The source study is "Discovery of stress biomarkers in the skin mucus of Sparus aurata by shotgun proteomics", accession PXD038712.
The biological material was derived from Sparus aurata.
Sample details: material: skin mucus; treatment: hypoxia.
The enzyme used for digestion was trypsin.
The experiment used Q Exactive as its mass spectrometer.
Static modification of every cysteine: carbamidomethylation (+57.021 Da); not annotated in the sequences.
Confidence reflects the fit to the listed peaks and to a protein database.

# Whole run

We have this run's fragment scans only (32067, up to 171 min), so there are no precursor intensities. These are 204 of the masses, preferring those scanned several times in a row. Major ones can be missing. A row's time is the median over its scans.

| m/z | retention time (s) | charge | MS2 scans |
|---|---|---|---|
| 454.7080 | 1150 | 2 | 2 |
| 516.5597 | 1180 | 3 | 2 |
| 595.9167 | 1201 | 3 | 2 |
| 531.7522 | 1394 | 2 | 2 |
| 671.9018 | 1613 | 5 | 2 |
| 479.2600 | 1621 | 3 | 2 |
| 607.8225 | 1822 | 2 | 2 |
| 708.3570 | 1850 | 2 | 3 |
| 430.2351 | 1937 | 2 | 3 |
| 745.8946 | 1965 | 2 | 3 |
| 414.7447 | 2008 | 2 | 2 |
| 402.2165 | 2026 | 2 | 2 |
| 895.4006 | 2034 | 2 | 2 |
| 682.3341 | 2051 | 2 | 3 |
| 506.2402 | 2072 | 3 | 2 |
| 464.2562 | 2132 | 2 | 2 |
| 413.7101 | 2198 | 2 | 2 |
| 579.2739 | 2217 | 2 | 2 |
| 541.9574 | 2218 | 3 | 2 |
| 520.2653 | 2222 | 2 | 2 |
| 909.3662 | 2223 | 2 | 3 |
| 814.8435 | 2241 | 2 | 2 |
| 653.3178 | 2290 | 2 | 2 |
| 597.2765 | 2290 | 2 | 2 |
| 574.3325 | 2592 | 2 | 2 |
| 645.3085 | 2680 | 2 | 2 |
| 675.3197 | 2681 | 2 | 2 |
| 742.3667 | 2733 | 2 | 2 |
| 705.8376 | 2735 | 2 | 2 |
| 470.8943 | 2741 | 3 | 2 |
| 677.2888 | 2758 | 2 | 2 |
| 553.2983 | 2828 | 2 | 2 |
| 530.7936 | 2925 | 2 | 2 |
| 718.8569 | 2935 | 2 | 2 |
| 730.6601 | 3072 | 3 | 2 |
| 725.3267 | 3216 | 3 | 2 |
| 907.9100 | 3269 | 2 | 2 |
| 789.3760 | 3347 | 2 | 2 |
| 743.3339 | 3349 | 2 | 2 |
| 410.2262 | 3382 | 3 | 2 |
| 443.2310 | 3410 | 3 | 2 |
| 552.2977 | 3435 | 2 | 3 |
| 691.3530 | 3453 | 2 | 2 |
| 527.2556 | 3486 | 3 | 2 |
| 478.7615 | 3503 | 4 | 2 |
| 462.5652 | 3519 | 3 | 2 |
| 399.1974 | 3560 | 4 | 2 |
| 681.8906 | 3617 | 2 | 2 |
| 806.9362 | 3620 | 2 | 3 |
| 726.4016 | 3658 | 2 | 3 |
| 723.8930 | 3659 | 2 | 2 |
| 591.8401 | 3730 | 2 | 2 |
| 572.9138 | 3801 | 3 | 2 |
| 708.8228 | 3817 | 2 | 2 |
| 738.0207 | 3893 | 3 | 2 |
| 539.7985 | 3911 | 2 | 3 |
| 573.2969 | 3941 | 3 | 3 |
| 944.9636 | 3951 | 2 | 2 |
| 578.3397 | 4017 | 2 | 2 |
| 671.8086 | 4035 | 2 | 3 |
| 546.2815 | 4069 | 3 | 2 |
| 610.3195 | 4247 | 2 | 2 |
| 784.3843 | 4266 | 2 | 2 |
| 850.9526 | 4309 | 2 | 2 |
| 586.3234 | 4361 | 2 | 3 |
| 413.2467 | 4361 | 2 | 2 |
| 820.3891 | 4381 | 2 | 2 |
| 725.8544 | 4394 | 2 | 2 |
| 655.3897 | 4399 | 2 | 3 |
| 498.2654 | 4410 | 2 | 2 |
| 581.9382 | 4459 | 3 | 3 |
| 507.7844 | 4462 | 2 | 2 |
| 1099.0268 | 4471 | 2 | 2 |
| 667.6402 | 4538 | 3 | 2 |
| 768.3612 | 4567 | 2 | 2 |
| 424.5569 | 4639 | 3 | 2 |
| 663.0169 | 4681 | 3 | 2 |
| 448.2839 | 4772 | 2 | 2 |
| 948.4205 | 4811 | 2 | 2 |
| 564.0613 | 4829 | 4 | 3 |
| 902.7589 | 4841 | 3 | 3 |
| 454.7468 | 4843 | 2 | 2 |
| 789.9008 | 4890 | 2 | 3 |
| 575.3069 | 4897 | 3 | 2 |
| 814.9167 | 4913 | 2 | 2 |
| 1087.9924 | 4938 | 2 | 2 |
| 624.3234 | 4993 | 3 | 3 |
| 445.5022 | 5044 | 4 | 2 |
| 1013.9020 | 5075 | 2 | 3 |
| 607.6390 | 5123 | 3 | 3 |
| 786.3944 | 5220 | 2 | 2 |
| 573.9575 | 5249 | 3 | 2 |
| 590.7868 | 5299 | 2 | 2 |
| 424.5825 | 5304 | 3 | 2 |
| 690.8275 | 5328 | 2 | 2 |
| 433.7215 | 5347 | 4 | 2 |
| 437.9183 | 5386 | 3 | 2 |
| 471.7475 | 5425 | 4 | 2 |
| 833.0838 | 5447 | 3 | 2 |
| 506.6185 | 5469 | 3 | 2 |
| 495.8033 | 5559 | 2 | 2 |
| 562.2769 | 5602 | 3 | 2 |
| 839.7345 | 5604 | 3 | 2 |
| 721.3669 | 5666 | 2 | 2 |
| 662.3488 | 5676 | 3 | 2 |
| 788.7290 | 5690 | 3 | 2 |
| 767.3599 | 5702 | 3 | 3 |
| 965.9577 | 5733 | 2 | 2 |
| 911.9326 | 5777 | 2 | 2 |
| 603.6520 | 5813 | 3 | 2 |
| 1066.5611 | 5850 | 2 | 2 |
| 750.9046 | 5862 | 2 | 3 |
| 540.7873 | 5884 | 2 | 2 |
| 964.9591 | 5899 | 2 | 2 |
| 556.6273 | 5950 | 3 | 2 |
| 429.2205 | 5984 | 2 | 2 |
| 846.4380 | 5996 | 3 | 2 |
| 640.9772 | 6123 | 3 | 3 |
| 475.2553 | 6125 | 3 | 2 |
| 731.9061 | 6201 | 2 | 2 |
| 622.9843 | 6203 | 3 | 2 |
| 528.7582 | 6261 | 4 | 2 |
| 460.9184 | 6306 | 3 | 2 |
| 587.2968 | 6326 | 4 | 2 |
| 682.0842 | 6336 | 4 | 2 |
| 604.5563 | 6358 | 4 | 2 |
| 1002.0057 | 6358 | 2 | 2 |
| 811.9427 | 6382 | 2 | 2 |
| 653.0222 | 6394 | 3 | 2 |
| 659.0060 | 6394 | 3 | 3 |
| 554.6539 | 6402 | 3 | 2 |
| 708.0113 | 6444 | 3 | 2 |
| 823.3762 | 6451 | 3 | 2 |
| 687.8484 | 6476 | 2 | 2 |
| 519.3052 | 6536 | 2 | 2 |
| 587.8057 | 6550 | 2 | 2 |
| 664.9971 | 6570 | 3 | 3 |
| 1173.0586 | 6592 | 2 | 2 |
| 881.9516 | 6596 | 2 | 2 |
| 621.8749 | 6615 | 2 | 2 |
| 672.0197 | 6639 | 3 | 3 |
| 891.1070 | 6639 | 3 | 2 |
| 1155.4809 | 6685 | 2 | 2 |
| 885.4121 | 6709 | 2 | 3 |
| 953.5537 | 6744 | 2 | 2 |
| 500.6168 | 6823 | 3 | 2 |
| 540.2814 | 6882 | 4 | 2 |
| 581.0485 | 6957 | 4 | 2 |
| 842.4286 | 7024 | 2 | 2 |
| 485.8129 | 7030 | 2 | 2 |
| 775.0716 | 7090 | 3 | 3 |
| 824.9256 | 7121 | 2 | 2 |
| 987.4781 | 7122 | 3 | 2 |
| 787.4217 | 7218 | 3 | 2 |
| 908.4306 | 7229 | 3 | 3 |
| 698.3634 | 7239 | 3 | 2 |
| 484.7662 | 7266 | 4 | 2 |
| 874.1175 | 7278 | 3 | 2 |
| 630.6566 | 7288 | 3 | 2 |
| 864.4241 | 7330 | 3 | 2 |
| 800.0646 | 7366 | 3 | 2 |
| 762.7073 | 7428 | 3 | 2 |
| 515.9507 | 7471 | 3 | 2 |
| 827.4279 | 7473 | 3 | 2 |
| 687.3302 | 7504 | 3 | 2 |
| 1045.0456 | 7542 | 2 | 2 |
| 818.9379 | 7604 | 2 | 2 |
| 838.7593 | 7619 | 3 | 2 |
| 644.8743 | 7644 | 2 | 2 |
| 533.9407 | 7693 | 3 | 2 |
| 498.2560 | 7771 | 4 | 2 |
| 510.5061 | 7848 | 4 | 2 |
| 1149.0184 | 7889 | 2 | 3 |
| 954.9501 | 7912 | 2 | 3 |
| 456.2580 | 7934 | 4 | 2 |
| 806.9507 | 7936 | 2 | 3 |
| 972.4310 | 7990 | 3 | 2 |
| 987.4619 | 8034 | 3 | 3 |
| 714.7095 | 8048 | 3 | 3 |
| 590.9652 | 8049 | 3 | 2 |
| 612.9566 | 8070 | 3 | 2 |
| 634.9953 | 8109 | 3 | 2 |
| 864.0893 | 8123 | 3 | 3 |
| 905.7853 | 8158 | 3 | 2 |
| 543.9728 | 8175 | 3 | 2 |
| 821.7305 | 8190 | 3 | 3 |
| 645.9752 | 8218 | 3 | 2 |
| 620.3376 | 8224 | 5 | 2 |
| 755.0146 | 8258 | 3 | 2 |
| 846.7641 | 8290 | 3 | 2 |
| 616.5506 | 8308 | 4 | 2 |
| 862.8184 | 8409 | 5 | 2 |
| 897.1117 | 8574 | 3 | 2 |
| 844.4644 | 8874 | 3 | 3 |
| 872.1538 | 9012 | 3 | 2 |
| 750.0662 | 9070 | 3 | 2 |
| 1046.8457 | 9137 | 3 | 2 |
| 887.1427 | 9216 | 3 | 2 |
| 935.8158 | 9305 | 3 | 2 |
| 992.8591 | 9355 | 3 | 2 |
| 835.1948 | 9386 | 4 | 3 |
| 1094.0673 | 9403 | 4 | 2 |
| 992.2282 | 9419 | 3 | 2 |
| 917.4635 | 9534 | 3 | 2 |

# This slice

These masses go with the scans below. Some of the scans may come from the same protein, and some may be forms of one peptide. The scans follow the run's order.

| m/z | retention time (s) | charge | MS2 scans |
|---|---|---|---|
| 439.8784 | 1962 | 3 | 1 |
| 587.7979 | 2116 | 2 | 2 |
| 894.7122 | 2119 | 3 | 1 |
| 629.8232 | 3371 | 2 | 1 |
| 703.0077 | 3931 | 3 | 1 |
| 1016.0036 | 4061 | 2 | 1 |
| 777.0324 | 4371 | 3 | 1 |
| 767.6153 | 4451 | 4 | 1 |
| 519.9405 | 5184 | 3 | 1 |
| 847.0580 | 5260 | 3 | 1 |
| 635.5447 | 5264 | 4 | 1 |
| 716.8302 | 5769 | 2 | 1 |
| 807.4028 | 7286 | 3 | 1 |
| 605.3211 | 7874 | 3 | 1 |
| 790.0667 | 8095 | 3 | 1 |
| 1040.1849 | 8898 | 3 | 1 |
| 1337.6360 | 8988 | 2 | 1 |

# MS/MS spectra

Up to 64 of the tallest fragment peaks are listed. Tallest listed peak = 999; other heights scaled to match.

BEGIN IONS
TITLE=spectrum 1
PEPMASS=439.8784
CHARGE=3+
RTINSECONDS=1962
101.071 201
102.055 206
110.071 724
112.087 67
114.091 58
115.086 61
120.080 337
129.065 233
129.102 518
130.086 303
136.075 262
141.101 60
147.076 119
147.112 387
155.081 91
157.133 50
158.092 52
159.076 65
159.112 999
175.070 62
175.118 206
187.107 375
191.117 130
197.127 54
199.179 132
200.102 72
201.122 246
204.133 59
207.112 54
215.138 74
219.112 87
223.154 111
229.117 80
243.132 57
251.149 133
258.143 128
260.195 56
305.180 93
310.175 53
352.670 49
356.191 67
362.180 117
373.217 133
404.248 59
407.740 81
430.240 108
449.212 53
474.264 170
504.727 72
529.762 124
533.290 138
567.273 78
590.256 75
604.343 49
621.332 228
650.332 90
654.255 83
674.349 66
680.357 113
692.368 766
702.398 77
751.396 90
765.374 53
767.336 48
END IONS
Peptide candidates:
#1 HLEFSHEQYK (confident, 99%)
Source protein: N-acetylneuraminate-9-phosphate synthase (NANS, A0A671UX62)
Fragment ions: 110.07: H immonium | 129.10: y1-H2O | 147.11: y1 | 120.08: F immonium | 130.09: y1-NH3 | 136.08: Y immonium | 102.06: E immonium | 101.07: Q immonium | 251.15: b2 | 147.08: y2-NH3^2 | 362.18: b3-H2O | 223.15: a2 | 567.27: y4 | 504.73: b8^2 | 310.18: y2 | 352.67: y5^2

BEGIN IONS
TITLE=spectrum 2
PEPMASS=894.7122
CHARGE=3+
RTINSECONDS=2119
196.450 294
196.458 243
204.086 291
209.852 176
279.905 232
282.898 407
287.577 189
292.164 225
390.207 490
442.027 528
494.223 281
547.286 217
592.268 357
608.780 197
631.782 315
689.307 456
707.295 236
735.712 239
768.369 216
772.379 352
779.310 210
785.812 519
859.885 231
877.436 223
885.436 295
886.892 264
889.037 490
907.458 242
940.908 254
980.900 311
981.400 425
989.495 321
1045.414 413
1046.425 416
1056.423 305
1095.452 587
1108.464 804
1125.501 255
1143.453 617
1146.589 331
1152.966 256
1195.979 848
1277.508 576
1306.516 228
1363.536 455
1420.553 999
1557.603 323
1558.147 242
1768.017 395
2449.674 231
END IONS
Peptide candidates:
#1 KYSDVESASSAHGGYSYGEDSDSGAR (confident, 99%)
Source protein: Alpha-adducin (ADD1, A0A671VUE0)
Fragment ions: 1420.55: y14 | 1195.98: y24^2 | 1108.46: b11-NH3 | 1143.45: y11 | 1277.51: y25^2 | 889.04: p-NH3^3 | 390.21: y4 | 1363.54: y13 | 981.40: y20^2 isotope | 1045.41: y21^2 | 592.27: y6 | 1557.60: y15 | 631.78: b12^2 | 980.90: y20^2 | 1056.42: y10 | 494.22: b4 | 1125.50: b11 | 707.30: y7 | 1306.52: y12 | 292.16: b2 | 779.31: y15^2

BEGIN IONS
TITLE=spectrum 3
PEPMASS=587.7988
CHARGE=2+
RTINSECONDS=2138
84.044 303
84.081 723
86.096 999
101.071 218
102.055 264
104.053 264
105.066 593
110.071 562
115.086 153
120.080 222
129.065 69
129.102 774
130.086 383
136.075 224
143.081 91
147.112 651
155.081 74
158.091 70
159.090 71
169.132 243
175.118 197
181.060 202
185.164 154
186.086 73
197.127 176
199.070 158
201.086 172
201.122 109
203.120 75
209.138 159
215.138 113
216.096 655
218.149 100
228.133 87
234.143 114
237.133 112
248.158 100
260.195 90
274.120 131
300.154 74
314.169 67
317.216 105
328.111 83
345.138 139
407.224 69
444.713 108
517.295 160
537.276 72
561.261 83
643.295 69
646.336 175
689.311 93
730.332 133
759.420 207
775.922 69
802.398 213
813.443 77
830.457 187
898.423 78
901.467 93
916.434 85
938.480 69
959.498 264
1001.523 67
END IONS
Peptide candidates:
#1 SQEALEAEVAK (confident, 99%)
Source protein: Uveal autoantigen with coiled-coil domains and ankyrin repeats (UACA, A0A671TN14)
Fragment ions: 86.10: L/I immonium | 129.10: y1-H2O | 84.08: K-NH3 immonium | 216.10: b2 | 147.11: y1 | 130.09: y1-NH3 | 84.04: E-H2O immonium | 102.06: E immonium | 959.50: y9 | 101.07: Q immonium | 759.42: y7 | 830.46: y8 | 646.34: y6 | 517.30: y5 | 199.07: b2-NH3 | 345.14: b3 | 201.12: y2-NH3 | 317.22: y3 | 218.15: y2 | 328.11: b3-NH3 | 300.15: AEV internal | 314.17: EAL internal

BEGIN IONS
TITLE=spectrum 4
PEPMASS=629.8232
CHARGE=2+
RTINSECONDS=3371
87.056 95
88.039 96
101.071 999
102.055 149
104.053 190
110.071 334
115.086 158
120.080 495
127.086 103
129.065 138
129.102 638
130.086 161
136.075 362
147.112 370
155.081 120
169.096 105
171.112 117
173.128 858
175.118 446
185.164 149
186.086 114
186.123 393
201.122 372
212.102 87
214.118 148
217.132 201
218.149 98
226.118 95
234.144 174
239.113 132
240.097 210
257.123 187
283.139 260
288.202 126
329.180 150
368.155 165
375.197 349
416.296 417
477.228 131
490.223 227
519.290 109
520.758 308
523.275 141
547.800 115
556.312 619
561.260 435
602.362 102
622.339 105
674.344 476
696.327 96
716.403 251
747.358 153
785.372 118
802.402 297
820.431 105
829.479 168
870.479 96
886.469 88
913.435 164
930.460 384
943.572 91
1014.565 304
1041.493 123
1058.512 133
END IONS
Peptide candidates:
#1 SLQQQLADAER (confident, 99%)
Source protein: Uveal autoantigen with coiled-coil domains and ankyrin repeats (UACA, A0A671TN14)
Fragment ions: 101.07: Q immonium | 173.13: a2 | 674.34: y6 | 175.12: y1 | 561.26: y5 | 930.46: y8 | 201.12: b2 | 375.20: y3 | 520.76: y9-H2O^2 | 802.40: y7 | 490.22: y4 | 913.44: y8-NH3 | 329.18: b3 | 102.06: E immonium | 1058.51: y9 | 1041.49: y9-NH3 | 785.37: y7-NH3 | 88.04: D immonium

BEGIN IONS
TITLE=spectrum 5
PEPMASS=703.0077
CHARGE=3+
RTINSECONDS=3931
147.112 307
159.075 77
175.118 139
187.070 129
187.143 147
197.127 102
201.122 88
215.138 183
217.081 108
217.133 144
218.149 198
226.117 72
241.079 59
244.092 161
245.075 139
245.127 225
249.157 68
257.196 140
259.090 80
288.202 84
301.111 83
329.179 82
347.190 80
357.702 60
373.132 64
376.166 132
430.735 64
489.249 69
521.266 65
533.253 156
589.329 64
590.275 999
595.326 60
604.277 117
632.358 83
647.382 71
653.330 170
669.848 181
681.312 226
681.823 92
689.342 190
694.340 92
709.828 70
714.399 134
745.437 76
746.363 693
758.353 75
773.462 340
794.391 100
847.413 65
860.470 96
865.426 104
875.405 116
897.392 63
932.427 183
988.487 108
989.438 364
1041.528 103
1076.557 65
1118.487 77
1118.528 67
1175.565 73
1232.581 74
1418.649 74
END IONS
Peptide candidates:
#1 KKPFMLDEEGGEGVGGEEAK (confident, 99%)
Source protein: Eukaryotic translation initiation factor 2 subunit 2 (EIF2S2, A0A671VTR2)
Fragment ions: 590.28: y6 | 746.36: y8 | 989.44: y11 | 147.11: y1 | 681.31: b12^2 | 245.13: PF internal | 218.15: y2 | 689.34: y7 | 932.43: y10 | 244.09: EGG internal | 533.25: y5 | 217.13: PF-CO internal | 257.20: b2 | 245.08: DE internal | 376.17: PFM internal | 187.07: EG internal | 604.28: PFMLD internal | 875.41: y9 | 217.08: DE-CO internal | 860.47: b7 | 201.12: y2-NH3 | 632.36: b5 | 301.11: GGEG internal | 329.18: y3-H2O | 347.19: y3 | 259.09: EE internal | 159.08: EG-CO internal | 1118.49: y12 | 745.44: b6 | 1232.58: b11 | 1418.65: b13 | 1175.57: b10 | 709.83: b13^2 | 489.25: PFML internal | 373.13: EEGG internal | 430.74: b7^2 | 241.08: EE-H2O internal

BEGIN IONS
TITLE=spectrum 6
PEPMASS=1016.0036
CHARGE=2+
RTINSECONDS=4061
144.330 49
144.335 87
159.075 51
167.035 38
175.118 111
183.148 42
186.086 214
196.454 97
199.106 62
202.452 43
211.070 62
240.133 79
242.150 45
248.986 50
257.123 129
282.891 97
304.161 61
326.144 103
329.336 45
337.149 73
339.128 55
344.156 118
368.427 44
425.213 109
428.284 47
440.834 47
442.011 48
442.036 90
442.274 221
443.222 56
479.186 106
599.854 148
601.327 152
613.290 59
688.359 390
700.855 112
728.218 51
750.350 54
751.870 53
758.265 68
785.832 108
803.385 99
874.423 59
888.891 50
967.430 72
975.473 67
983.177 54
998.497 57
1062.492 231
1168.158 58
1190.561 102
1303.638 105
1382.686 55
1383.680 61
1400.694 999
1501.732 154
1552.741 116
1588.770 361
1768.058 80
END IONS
Peptide candidates:
#1 GQASVSTPLQSTADSPSLER (confident, 99%)
Source protein: Alpha-adducin (ADD1, A0A671VUE0)
Fragment ions: 1400.69: y13 | 688.36: y6 | 1588.77: y15 | 1062.49: y10 | 186.09: b2 | 1501.73: y14 | 601.33: y5 | 257.12: b3 | 344.16: b4 | 700.86: y13^2 | 175.12: y1 | 425.21: b5-H2O | 1303.64: y12 | 326.14: b4-H2O | 1190.56: y11 | 803.39: y7 | 975.47: y9 | 199.11: TP internal | 304.16: y2 | 1383.68: y13-NH3 | 613.29: b7-H2O | 874.42: y8 | 443.22: b5 | 1382.69: y13-H2O | 159.08: AS internal | 242.15: LQ internal

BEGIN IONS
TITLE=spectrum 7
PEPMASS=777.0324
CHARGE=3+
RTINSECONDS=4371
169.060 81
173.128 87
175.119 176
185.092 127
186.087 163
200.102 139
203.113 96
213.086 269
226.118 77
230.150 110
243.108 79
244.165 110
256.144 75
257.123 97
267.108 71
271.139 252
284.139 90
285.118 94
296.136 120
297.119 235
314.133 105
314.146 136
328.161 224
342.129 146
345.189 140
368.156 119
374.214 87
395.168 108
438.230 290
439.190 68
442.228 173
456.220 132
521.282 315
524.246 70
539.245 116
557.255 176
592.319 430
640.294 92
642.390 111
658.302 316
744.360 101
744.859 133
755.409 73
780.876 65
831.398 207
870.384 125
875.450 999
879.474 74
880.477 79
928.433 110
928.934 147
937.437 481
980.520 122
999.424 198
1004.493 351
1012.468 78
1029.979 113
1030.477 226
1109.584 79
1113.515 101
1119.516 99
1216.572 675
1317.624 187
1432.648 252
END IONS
Peptide candidates:
#1 AAQGQPDTKDTPDEPWAFQAR (confident, 99%)
Source protein: Staphylococcal nuclease domain-containing protein (SND1, A0A671Z3A8)
Fragment ions: 875.45: y7 | 1216.57: y10 | 937.44: y16^2 | 592.32: y5 | 1004.49: y8 | 658.30: PDTKDT internal | 521.28: y4 | 438.23: y7^2 | 213.09: PD internal | 1432.65: y12 | 271.14: b3 | 1030.48: y18^2 isotope | 328.16: b4 | 831.40: y14^2 | 1317.62: y11 | 557.26: PDTKD internal | 175.12: y1 | 442.23: PDTK internal | 186.09: QG internal | 928.93: y16-H2O^2 isotope | 342.13: PDE internal | 200.10: AQ internal | 314.15: QGQ internal | 456.22: b5 | 185.09: PD-CO internal | 1029.98: y18^2 | 230.15: TK internal | 928.43: y16-H2O^2 | 314.13: PDT internal | 1113.52: b11 | 1119.52: y9 | 257.12: AQG internal | 284.14: PW internal | 374.21: y3 | 1012.47: b10 | 226.12: QP internal | 256.14: PW-CO internal | 439.19: b5-NH3 | 780.88: y13^2

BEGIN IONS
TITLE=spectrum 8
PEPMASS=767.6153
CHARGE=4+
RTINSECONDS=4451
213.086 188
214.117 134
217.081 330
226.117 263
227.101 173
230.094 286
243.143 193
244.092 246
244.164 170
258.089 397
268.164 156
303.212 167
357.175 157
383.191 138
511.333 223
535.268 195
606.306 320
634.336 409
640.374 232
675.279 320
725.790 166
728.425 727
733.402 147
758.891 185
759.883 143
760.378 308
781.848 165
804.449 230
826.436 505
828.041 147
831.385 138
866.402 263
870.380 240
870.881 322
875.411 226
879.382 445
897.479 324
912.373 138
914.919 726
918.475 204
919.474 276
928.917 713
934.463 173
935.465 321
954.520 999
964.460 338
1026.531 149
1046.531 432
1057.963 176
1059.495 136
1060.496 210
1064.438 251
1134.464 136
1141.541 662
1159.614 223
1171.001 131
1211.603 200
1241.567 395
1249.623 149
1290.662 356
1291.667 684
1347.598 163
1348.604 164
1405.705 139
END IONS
Peptide candidates:
#1 GPEVQERDDGREGSASSVPCPEPETLLR (possible, 60%)
Source protein: Alpha-adducin (ADD1, A0A671VUE0), if the peptide is right
Fragment ions: 954.52: y8 | 728.43: y6 | 928.92: b18^2 | 879.38: b17^2 | 870.88: b17-H2O^2 isotope | 606.31: y10^2 | 870.38: b17-H2O^2 | 1211.60: y10 | 357.18: EVQ internal | 383.19: b4
Probably co-isolated: SEGGASTPDSAPDRSHDADADLDAVVASTEK, charge 4, m/z 768.60; its peaks: 217.08: b2 | 535.27: y5 | 634.34: y6 | 733.40: y7 | 919.47: y9

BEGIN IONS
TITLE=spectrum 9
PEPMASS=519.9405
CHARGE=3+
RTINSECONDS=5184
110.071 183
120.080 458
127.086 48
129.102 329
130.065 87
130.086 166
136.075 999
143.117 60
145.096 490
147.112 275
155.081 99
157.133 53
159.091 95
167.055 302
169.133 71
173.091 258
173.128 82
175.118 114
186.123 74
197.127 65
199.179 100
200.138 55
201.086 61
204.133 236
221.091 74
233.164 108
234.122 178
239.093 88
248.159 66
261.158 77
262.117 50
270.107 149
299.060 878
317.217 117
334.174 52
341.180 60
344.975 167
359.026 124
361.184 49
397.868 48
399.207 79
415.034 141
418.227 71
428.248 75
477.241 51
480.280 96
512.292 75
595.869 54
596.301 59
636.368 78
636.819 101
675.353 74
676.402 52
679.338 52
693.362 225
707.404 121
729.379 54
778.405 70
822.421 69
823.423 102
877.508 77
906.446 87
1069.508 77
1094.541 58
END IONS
Peptide candidates:
#1 TALGREYGMVYLGK (probable, 90%)
Source protein: Staphylococcal nuclease domain-containing protein (SND1, A0A671Z3A8)
Fragment ions: 136.08: Y immonium | 145.10: a2 | 129.10: y1-H2O | 147.11: y1 | 173.09: b2 | 204.13: y2 | 693.36: y12^2 | 130.09: y1-NH3 | 317.22: y3 | 636.82: y11^2 | 155.08: b2-H2O | 480.28: y4 | 186.12: y2-H2O | 334.17: YLG internal

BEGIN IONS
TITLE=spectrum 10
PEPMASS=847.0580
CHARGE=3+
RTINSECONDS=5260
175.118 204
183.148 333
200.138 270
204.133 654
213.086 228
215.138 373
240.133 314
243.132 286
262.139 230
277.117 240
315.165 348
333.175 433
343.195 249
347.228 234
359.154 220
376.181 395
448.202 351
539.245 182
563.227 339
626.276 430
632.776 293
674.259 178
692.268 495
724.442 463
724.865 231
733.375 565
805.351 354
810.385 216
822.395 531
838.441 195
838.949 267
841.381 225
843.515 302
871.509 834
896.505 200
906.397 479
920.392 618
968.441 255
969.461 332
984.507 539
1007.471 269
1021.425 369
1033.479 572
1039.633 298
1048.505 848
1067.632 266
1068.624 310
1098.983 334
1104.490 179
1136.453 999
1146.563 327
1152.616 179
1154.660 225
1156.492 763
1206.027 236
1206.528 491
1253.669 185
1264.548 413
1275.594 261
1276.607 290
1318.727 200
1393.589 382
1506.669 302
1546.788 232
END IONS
Peptide candidates:
#1 KVDFDEGELLEKDDTLEDDEGK (confident, 99%)
Source protein: Eukaryotic translation initiation factor 2 subunit 2 (EIF2S2, A0A671VTR2)
Fragment ions: 1136.45: y10 | 1156.49: y20^2 | 204.13: y2 | 920.39: b8 | 1033.48: b9 | 692.27: y6 | 1206.53: y21^2 isotope | 906.40: y8 | 333.18: y3 | 1264.55: y11 | 1393.59: y12 | 215.14: TL internal | 1021.43: y9 | 805.35: y7 | 448.20: y4 | 315.17: y3-H2O | 563.23: y5 | 1098.98: y19^2 | 1146.56: b10 | 1506.67: y13 | 632.78: y11^2 | 1276.61: b11 isotope | 243.13: EL internal | 1275.59: b11 | 343.20: b3 | 1206.03: y21^2 | 841.38: p-NH3^3 | 359.15: b6-NH3^2 | 810.39: y14^2 | 674.26: y6-H2O

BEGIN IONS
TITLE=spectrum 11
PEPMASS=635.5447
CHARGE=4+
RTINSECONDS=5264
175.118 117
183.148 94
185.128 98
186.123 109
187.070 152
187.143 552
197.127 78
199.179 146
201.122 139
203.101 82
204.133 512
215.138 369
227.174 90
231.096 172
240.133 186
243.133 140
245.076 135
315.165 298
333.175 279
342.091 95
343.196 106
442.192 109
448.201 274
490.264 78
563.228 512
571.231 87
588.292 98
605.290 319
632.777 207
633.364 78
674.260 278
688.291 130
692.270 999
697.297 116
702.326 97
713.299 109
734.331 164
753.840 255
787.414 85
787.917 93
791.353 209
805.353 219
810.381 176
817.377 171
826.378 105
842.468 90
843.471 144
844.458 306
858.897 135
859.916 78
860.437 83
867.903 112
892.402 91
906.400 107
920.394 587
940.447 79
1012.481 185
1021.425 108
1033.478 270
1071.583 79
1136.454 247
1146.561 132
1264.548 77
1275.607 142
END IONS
Same neutral mass as scan 10, at another charge and at about the same time. Shared peaks include scan 10's y6, y7, y8, y9, y10, y11, y11^2 and y14^2.
Peptide candidates:
#1 KVDFDEGELLEKDDTLEDDEGK (confident, 99%)
Source protein: Eukaryotic translation initiation factor 2 subunit 2 (EIF2S2, A0A671VTR2)
Fragment ions: 692.27: y6 | 920.39: b8 | 187.14: TL-CO internal | 563.23: y5 | 204.13: y2 | 215.14: TL internal | 605.29: b5 | 315.17: y3-H2O | 333.18: y3 | 674.26: y6-H2O | 448.20: y4 | 1033.48: b9 | 753.84: y13^2 | 1136.45: y10 | 805.35: y7 | 791.35: b7 | 632.78: y11^2 | 810.38: y14^2 | 817.38: b14^2 | 734.33: b6 | 187.07: EG internal | 199.18: LL-CO internal | 1275.61: b11 | 243.13: EL internal | 858.90: b15-H2O^2 | 245.08: DE internal | 1146.56: b10 | 688.29: y12-H2O^2 | 697.30: y12^2 | 867.90: b15^2 | 186.12: y2-H2O | 1021.43: y9 | 906.40: y8 | 343.20: b3 | 892.40: a8 | 227.17: LL internal | 490.26: b4 | 197.13: TL-H2O internal | 1264.55: y11

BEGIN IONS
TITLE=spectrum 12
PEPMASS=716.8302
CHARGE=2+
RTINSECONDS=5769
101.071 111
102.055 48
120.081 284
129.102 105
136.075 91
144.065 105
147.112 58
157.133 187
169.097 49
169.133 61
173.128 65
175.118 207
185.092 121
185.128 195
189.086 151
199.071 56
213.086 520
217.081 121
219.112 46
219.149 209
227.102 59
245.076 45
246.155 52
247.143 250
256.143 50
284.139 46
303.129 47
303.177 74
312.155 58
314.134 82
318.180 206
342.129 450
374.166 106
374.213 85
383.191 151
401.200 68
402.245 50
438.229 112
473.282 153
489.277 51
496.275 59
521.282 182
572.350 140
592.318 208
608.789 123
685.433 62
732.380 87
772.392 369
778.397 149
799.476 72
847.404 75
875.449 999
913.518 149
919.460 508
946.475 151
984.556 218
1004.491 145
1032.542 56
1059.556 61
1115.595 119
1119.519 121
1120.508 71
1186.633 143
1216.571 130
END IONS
Compared with scan 7, the neutral mass is about 896.43 Da lighter. Shared peaks include scan 7's y3, y4, y5, y7, y7^2, y8, y9 and y10. Moved by the same mass: scan 7's b11 to 217.08 (b2 here).
Peptide candidates:
#1 DTPDEPWAFQAR (confident, 99%)
Source protein: Staphylococcal nuclease domain-containing protein (SND1, A0A671Z3A8)
Fragment ions: 875.45: y7 | 342.13: PDE internal | 120.08: F immonium | 592.32: y5 | 175.12: y1 | 521.28: y4 | 189.09: a2 | 778.40: y6 | 1004.49: y8 | 1216.57: y10 | 608.79: y10^2 | 217.08: b2 | 1119.52: y9 | 438.23: y7^2 | 101.07: Q immonium | 374.21: y3 | 314.13: b3 | 199.07: b2-H2O | 246.16: y2 | 102.06: E immonium

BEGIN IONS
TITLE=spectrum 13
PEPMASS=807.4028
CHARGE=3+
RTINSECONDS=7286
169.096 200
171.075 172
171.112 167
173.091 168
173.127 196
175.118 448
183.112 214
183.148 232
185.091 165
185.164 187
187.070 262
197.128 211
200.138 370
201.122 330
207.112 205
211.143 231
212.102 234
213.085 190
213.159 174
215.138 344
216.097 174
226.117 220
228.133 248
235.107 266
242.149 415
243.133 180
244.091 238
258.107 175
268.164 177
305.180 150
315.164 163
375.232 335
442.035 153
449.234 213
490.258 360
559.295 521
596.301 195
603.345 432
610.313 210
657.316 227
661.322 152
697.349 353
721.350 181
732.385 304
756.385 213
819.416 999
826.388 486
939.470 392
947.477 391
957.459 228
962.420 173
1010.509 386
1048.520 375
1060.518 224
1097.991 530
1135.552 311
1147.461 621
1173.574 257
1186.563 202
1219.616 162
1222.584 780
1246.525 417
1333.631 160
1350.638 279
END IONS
Peptide candidates:
#1 ATLQENVSNIQSSTQSEIDSLR (confident, 99%)
Source protein: Uveal autoantigen with coiled-coil domains and ankyrin repeats (UACA, A0A671TN14)
Fragment ions: 819.42: y7 | 1222.58: y11 | 826.39: b8-NH3 | 175.12: y1 | 603.35: y5 | 947.48: y8 | 1048.52: y9 | 490.26: y4 | 375.23: y3 | 1135.55: y10 | 732.39: y6 | 1350.64: y12 | 957.46: b9 | 657.32: b6 | 756.39: b7 | 268.16: b3-H2O | 173.09: b2 | 315.16: SNI internal

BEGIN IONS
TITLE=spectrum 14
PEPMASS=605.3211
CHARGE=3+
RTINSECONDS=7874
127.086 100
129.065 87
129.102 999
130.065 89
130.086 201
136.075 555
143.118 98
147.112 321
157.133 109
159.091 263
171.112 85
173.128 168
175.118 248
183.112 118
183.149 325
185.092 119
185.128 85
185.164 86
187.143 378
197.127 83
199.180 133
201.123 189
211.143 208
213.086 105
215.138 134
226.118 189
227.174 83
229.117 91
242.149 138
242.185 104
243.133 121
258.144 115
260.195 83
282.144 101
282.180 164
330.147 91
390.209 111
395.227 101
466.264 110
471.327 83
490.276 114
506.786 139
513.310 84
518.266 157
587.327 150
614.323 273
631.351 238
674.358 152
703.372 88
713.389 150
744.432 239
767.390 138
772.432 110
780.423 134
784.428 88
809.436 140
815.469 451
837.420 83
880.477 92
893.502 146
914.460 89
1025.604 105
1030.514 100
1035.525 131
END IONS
Peptide candidates:
#1 SRELQVAEEFLEHVK (probable, 90%)
Source protein: Complement component C9 (c9, A0A671XHX8)
Fragment ions: 129.10: y1-H2O | 147.11: y1 | 614.32: b5 | 130.09: y1-NH3 | 713.39: b6 | 772.43: y6 | 1030.51: y8 | 784.43: b7

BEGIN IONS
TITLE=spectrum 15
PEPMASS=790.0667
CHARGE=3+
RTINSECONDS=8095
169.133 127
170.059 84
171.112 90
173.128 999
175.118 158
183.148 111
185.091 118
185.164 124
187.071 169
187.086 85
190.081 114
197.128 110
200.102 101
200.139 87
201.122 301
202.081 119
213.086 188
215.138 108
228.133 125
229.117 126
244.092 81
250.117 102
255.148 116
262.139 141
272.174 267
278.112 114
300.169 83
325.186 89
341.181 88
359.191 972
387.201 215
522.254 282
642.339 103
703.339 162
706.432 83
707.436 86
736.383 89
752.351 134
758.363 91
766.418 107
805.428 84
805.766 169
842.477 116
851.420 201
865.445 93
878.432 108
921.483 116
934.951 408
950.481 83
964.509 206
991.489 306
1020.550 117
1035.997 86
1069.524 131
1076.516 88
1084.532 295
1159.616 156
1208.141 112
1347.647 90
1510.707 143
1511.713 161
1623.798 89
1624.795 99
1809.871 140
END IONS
Peptide candidates:
#1 SIWLNSQFREEEITLYPDK (probable, 90%)
Source protein: Ubiquitin carboxyl-terminal hydrolase 7 (USP7, A0A671XK44)
Fragment ions: 173.13: a2 | 359.19: y3 | 934.95: y15^2 | 991.49: y16^2 | 201.12: b2 | 1084.53: y17^2 | 522.25: y4 | 387.20: b3 | 262.14: y2 | 736.38: y6 | 341.18: y3-H2O

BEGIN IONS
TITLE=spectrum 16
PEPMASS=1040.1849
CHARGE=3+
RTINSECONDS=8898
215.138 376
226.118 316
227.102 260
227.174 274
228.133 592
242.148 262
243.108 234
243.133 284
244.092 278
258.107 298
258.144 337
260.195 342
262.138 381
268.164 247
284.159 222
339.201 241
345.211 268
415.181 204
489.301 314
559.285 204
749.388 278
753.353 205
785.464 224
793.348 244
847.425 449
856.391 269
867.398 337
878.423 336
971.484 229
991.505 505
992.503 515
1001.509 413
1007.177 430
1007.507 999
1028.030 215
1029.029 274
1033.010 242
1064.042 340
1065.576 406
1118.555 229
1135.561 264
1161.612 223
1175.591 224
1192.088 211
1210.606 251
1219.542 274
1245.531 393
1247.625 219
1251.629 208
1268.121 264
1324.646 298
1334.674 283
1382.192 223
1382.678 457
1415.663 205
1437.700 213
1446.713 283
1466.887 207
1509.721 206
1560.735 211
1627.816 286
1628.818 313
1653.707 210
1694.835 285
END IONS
Peptide candidates:
#1 LNQDLDALTAERDDLTETLLEMETQLK (probable, 90%)
Source protein: Uveal autoantigen with coiled-coil domains and ankyrin repeats (UACA, A0A671TN14)
Fragment ions: 228.13: b2 | 992.50: y8 isotope | 991.51: y8 | 260.20: y2 | 878.42: y7 | 489.30: y4 | 1334.67: y11 | 749.39: y6 | 1268.12: y22^2 | 1210.61: y21^2 | 1118.56: y19^2 | 1382.19: y24^2 | 1437.70: b13-H2O | 415.18: DLDA internal

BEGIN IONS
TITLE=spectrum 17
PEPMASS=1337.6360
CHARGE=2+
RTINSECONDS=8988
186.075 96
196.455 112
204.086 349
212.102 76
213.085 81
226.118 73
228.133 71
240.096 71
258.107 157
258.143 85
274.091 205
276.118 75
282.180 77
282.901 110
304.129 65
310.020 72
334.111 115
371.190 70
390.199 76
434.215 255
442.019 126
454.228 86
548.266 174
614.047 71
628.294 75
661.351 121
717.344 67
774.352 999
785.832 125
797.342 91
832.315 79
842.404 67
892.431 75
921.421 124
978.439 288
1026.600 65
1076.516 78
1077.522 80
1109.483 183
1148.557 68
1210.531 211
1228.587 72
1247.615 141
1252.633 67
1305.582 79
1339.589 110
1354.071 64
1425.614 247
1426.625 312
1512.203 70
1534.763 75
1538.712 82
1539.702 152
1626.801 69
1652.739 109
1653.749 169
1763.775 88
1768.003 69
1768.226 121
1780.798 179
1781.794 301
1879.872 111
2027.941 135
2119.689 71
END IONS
Peptide candidates:
#1 SSTLQEFVQNLSQTMGFPQDQMR isolated at M+2 (confident, 99%)
Source protein: Ubiquitin carboxyl-terminal hydrolase 7 (USP7, A0A671XK44)
Fragment ions: 774.35: y6 | 1426.63: y12 isotope | 1781.79: y15 isotope | 978.44: y8 | 434.22: y3 | 1425.61: y12 | 1210.53: y10 | 1109.48: y9 | 1780.80: y15 | 1653.75: y14 isotope | 258.11: b3-H2O | 1247.62: b11 | 921.42: y7 | 1879.87: y16 | 1652.74: y14 | 1763.78: y15-NH3 | 1538.71: y13 | 892.43: b8 | 628.29: b6-H2O | 276.12: b3 | 226.12: PQ internal | 228.13: VQ internal | 371.19: b4-H2O

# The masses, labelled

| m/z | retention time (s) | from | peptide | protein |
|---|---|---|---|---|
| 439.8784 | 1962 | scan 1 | HLEFSHEQYK | NANS |
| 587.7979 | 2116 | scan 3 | SQEALEAEVAK | UACA |
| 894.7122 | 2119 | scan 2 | KYSDVESASSAHGGYSYGEDSDSGAR | ADD1 |
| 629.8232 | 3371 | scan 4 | SLQQQLADAER | UACA |
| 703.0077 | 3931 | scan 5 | KKPFMLDEEGGEGVGGEEAK | EIF2S2 |
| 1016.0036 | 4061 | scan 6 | GQASVSTPLQSTADSPSLER | ADD1 |
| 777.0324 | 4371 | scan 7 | AAQGQPDTKDTPDEPWAFQAR | SND1 |
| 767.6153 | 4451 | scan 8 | GPEVQERDDGREGSASSVPCPEPETLLR (uncertain) | ADD1, if the peptide is right |
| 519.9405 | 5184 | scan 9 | TALGREYGMVYLGK | SND1 |
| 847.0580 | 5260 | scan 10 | KVDFDEGELLEKDDTLEDDEGK | EIF2S2 |
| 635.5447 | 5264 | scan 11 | KVDFDEGELLEKDDTLEDDEGK | EIF2S2 |
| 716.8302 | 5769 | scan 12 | DTPDEPWAFQAR | SND1 |
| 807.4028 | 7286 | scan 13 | ATLQENVSNIQSSTQSEIDSLR | UACA |
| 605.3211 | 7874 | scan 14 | SRELQVAEEFLEHVK | Complement component C9 (A0A671XHX8) |
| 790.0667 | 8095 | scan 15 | SIWLNSQFREEEITLYPDK | USP7 |
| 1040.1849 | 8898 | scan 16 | LNQDLDALTAERDDLTETLLEMETQLK | UACA |
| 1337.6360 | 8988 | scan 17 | SSTLQEFVQNLSQTMGFPQDQMR isolated at M+2 | USP7 |

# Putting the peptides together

- Scans 2 and 6: 2 peptides of Alpha-adducin (ADD1, A0A671VUE0). These scans cover residues 405-430 and 647-666 of its 919 residues. Scan 8 may belong here too.
- Scans 3, 4, 13 and 16: 4 peptides of Uveal autoantigen with coiled-coil domains and ankyrin repeats (UACA, A0A671TN14). These scans cover residues 588-614, 786-807, 1163-1173 and 1358-1368 of its 1409 residues.
- Scans 5, 10 and 11: 2 peptides of Eukaryotic translation initiation factor 2 subunit 2 (EIF2S2, A0A671VTR2). These scans cover residues 44-63 and 154-175 of its 356 residues.
- Scans 7, 9 and 12: 3 peptides of Staphylococcal nuclease domain-containing protein (SND1, A0A671Z3A8). These scans cover residues 62-82 and 102-115 of its 911 residues.
- Scans 15 and 17: 2 peptides of Ubiquitin carboxyl-terminal hydrolase 7 (USP7, A0A671XK44). These scans cover residues 610-632 and 907-925 of its 1113 residues.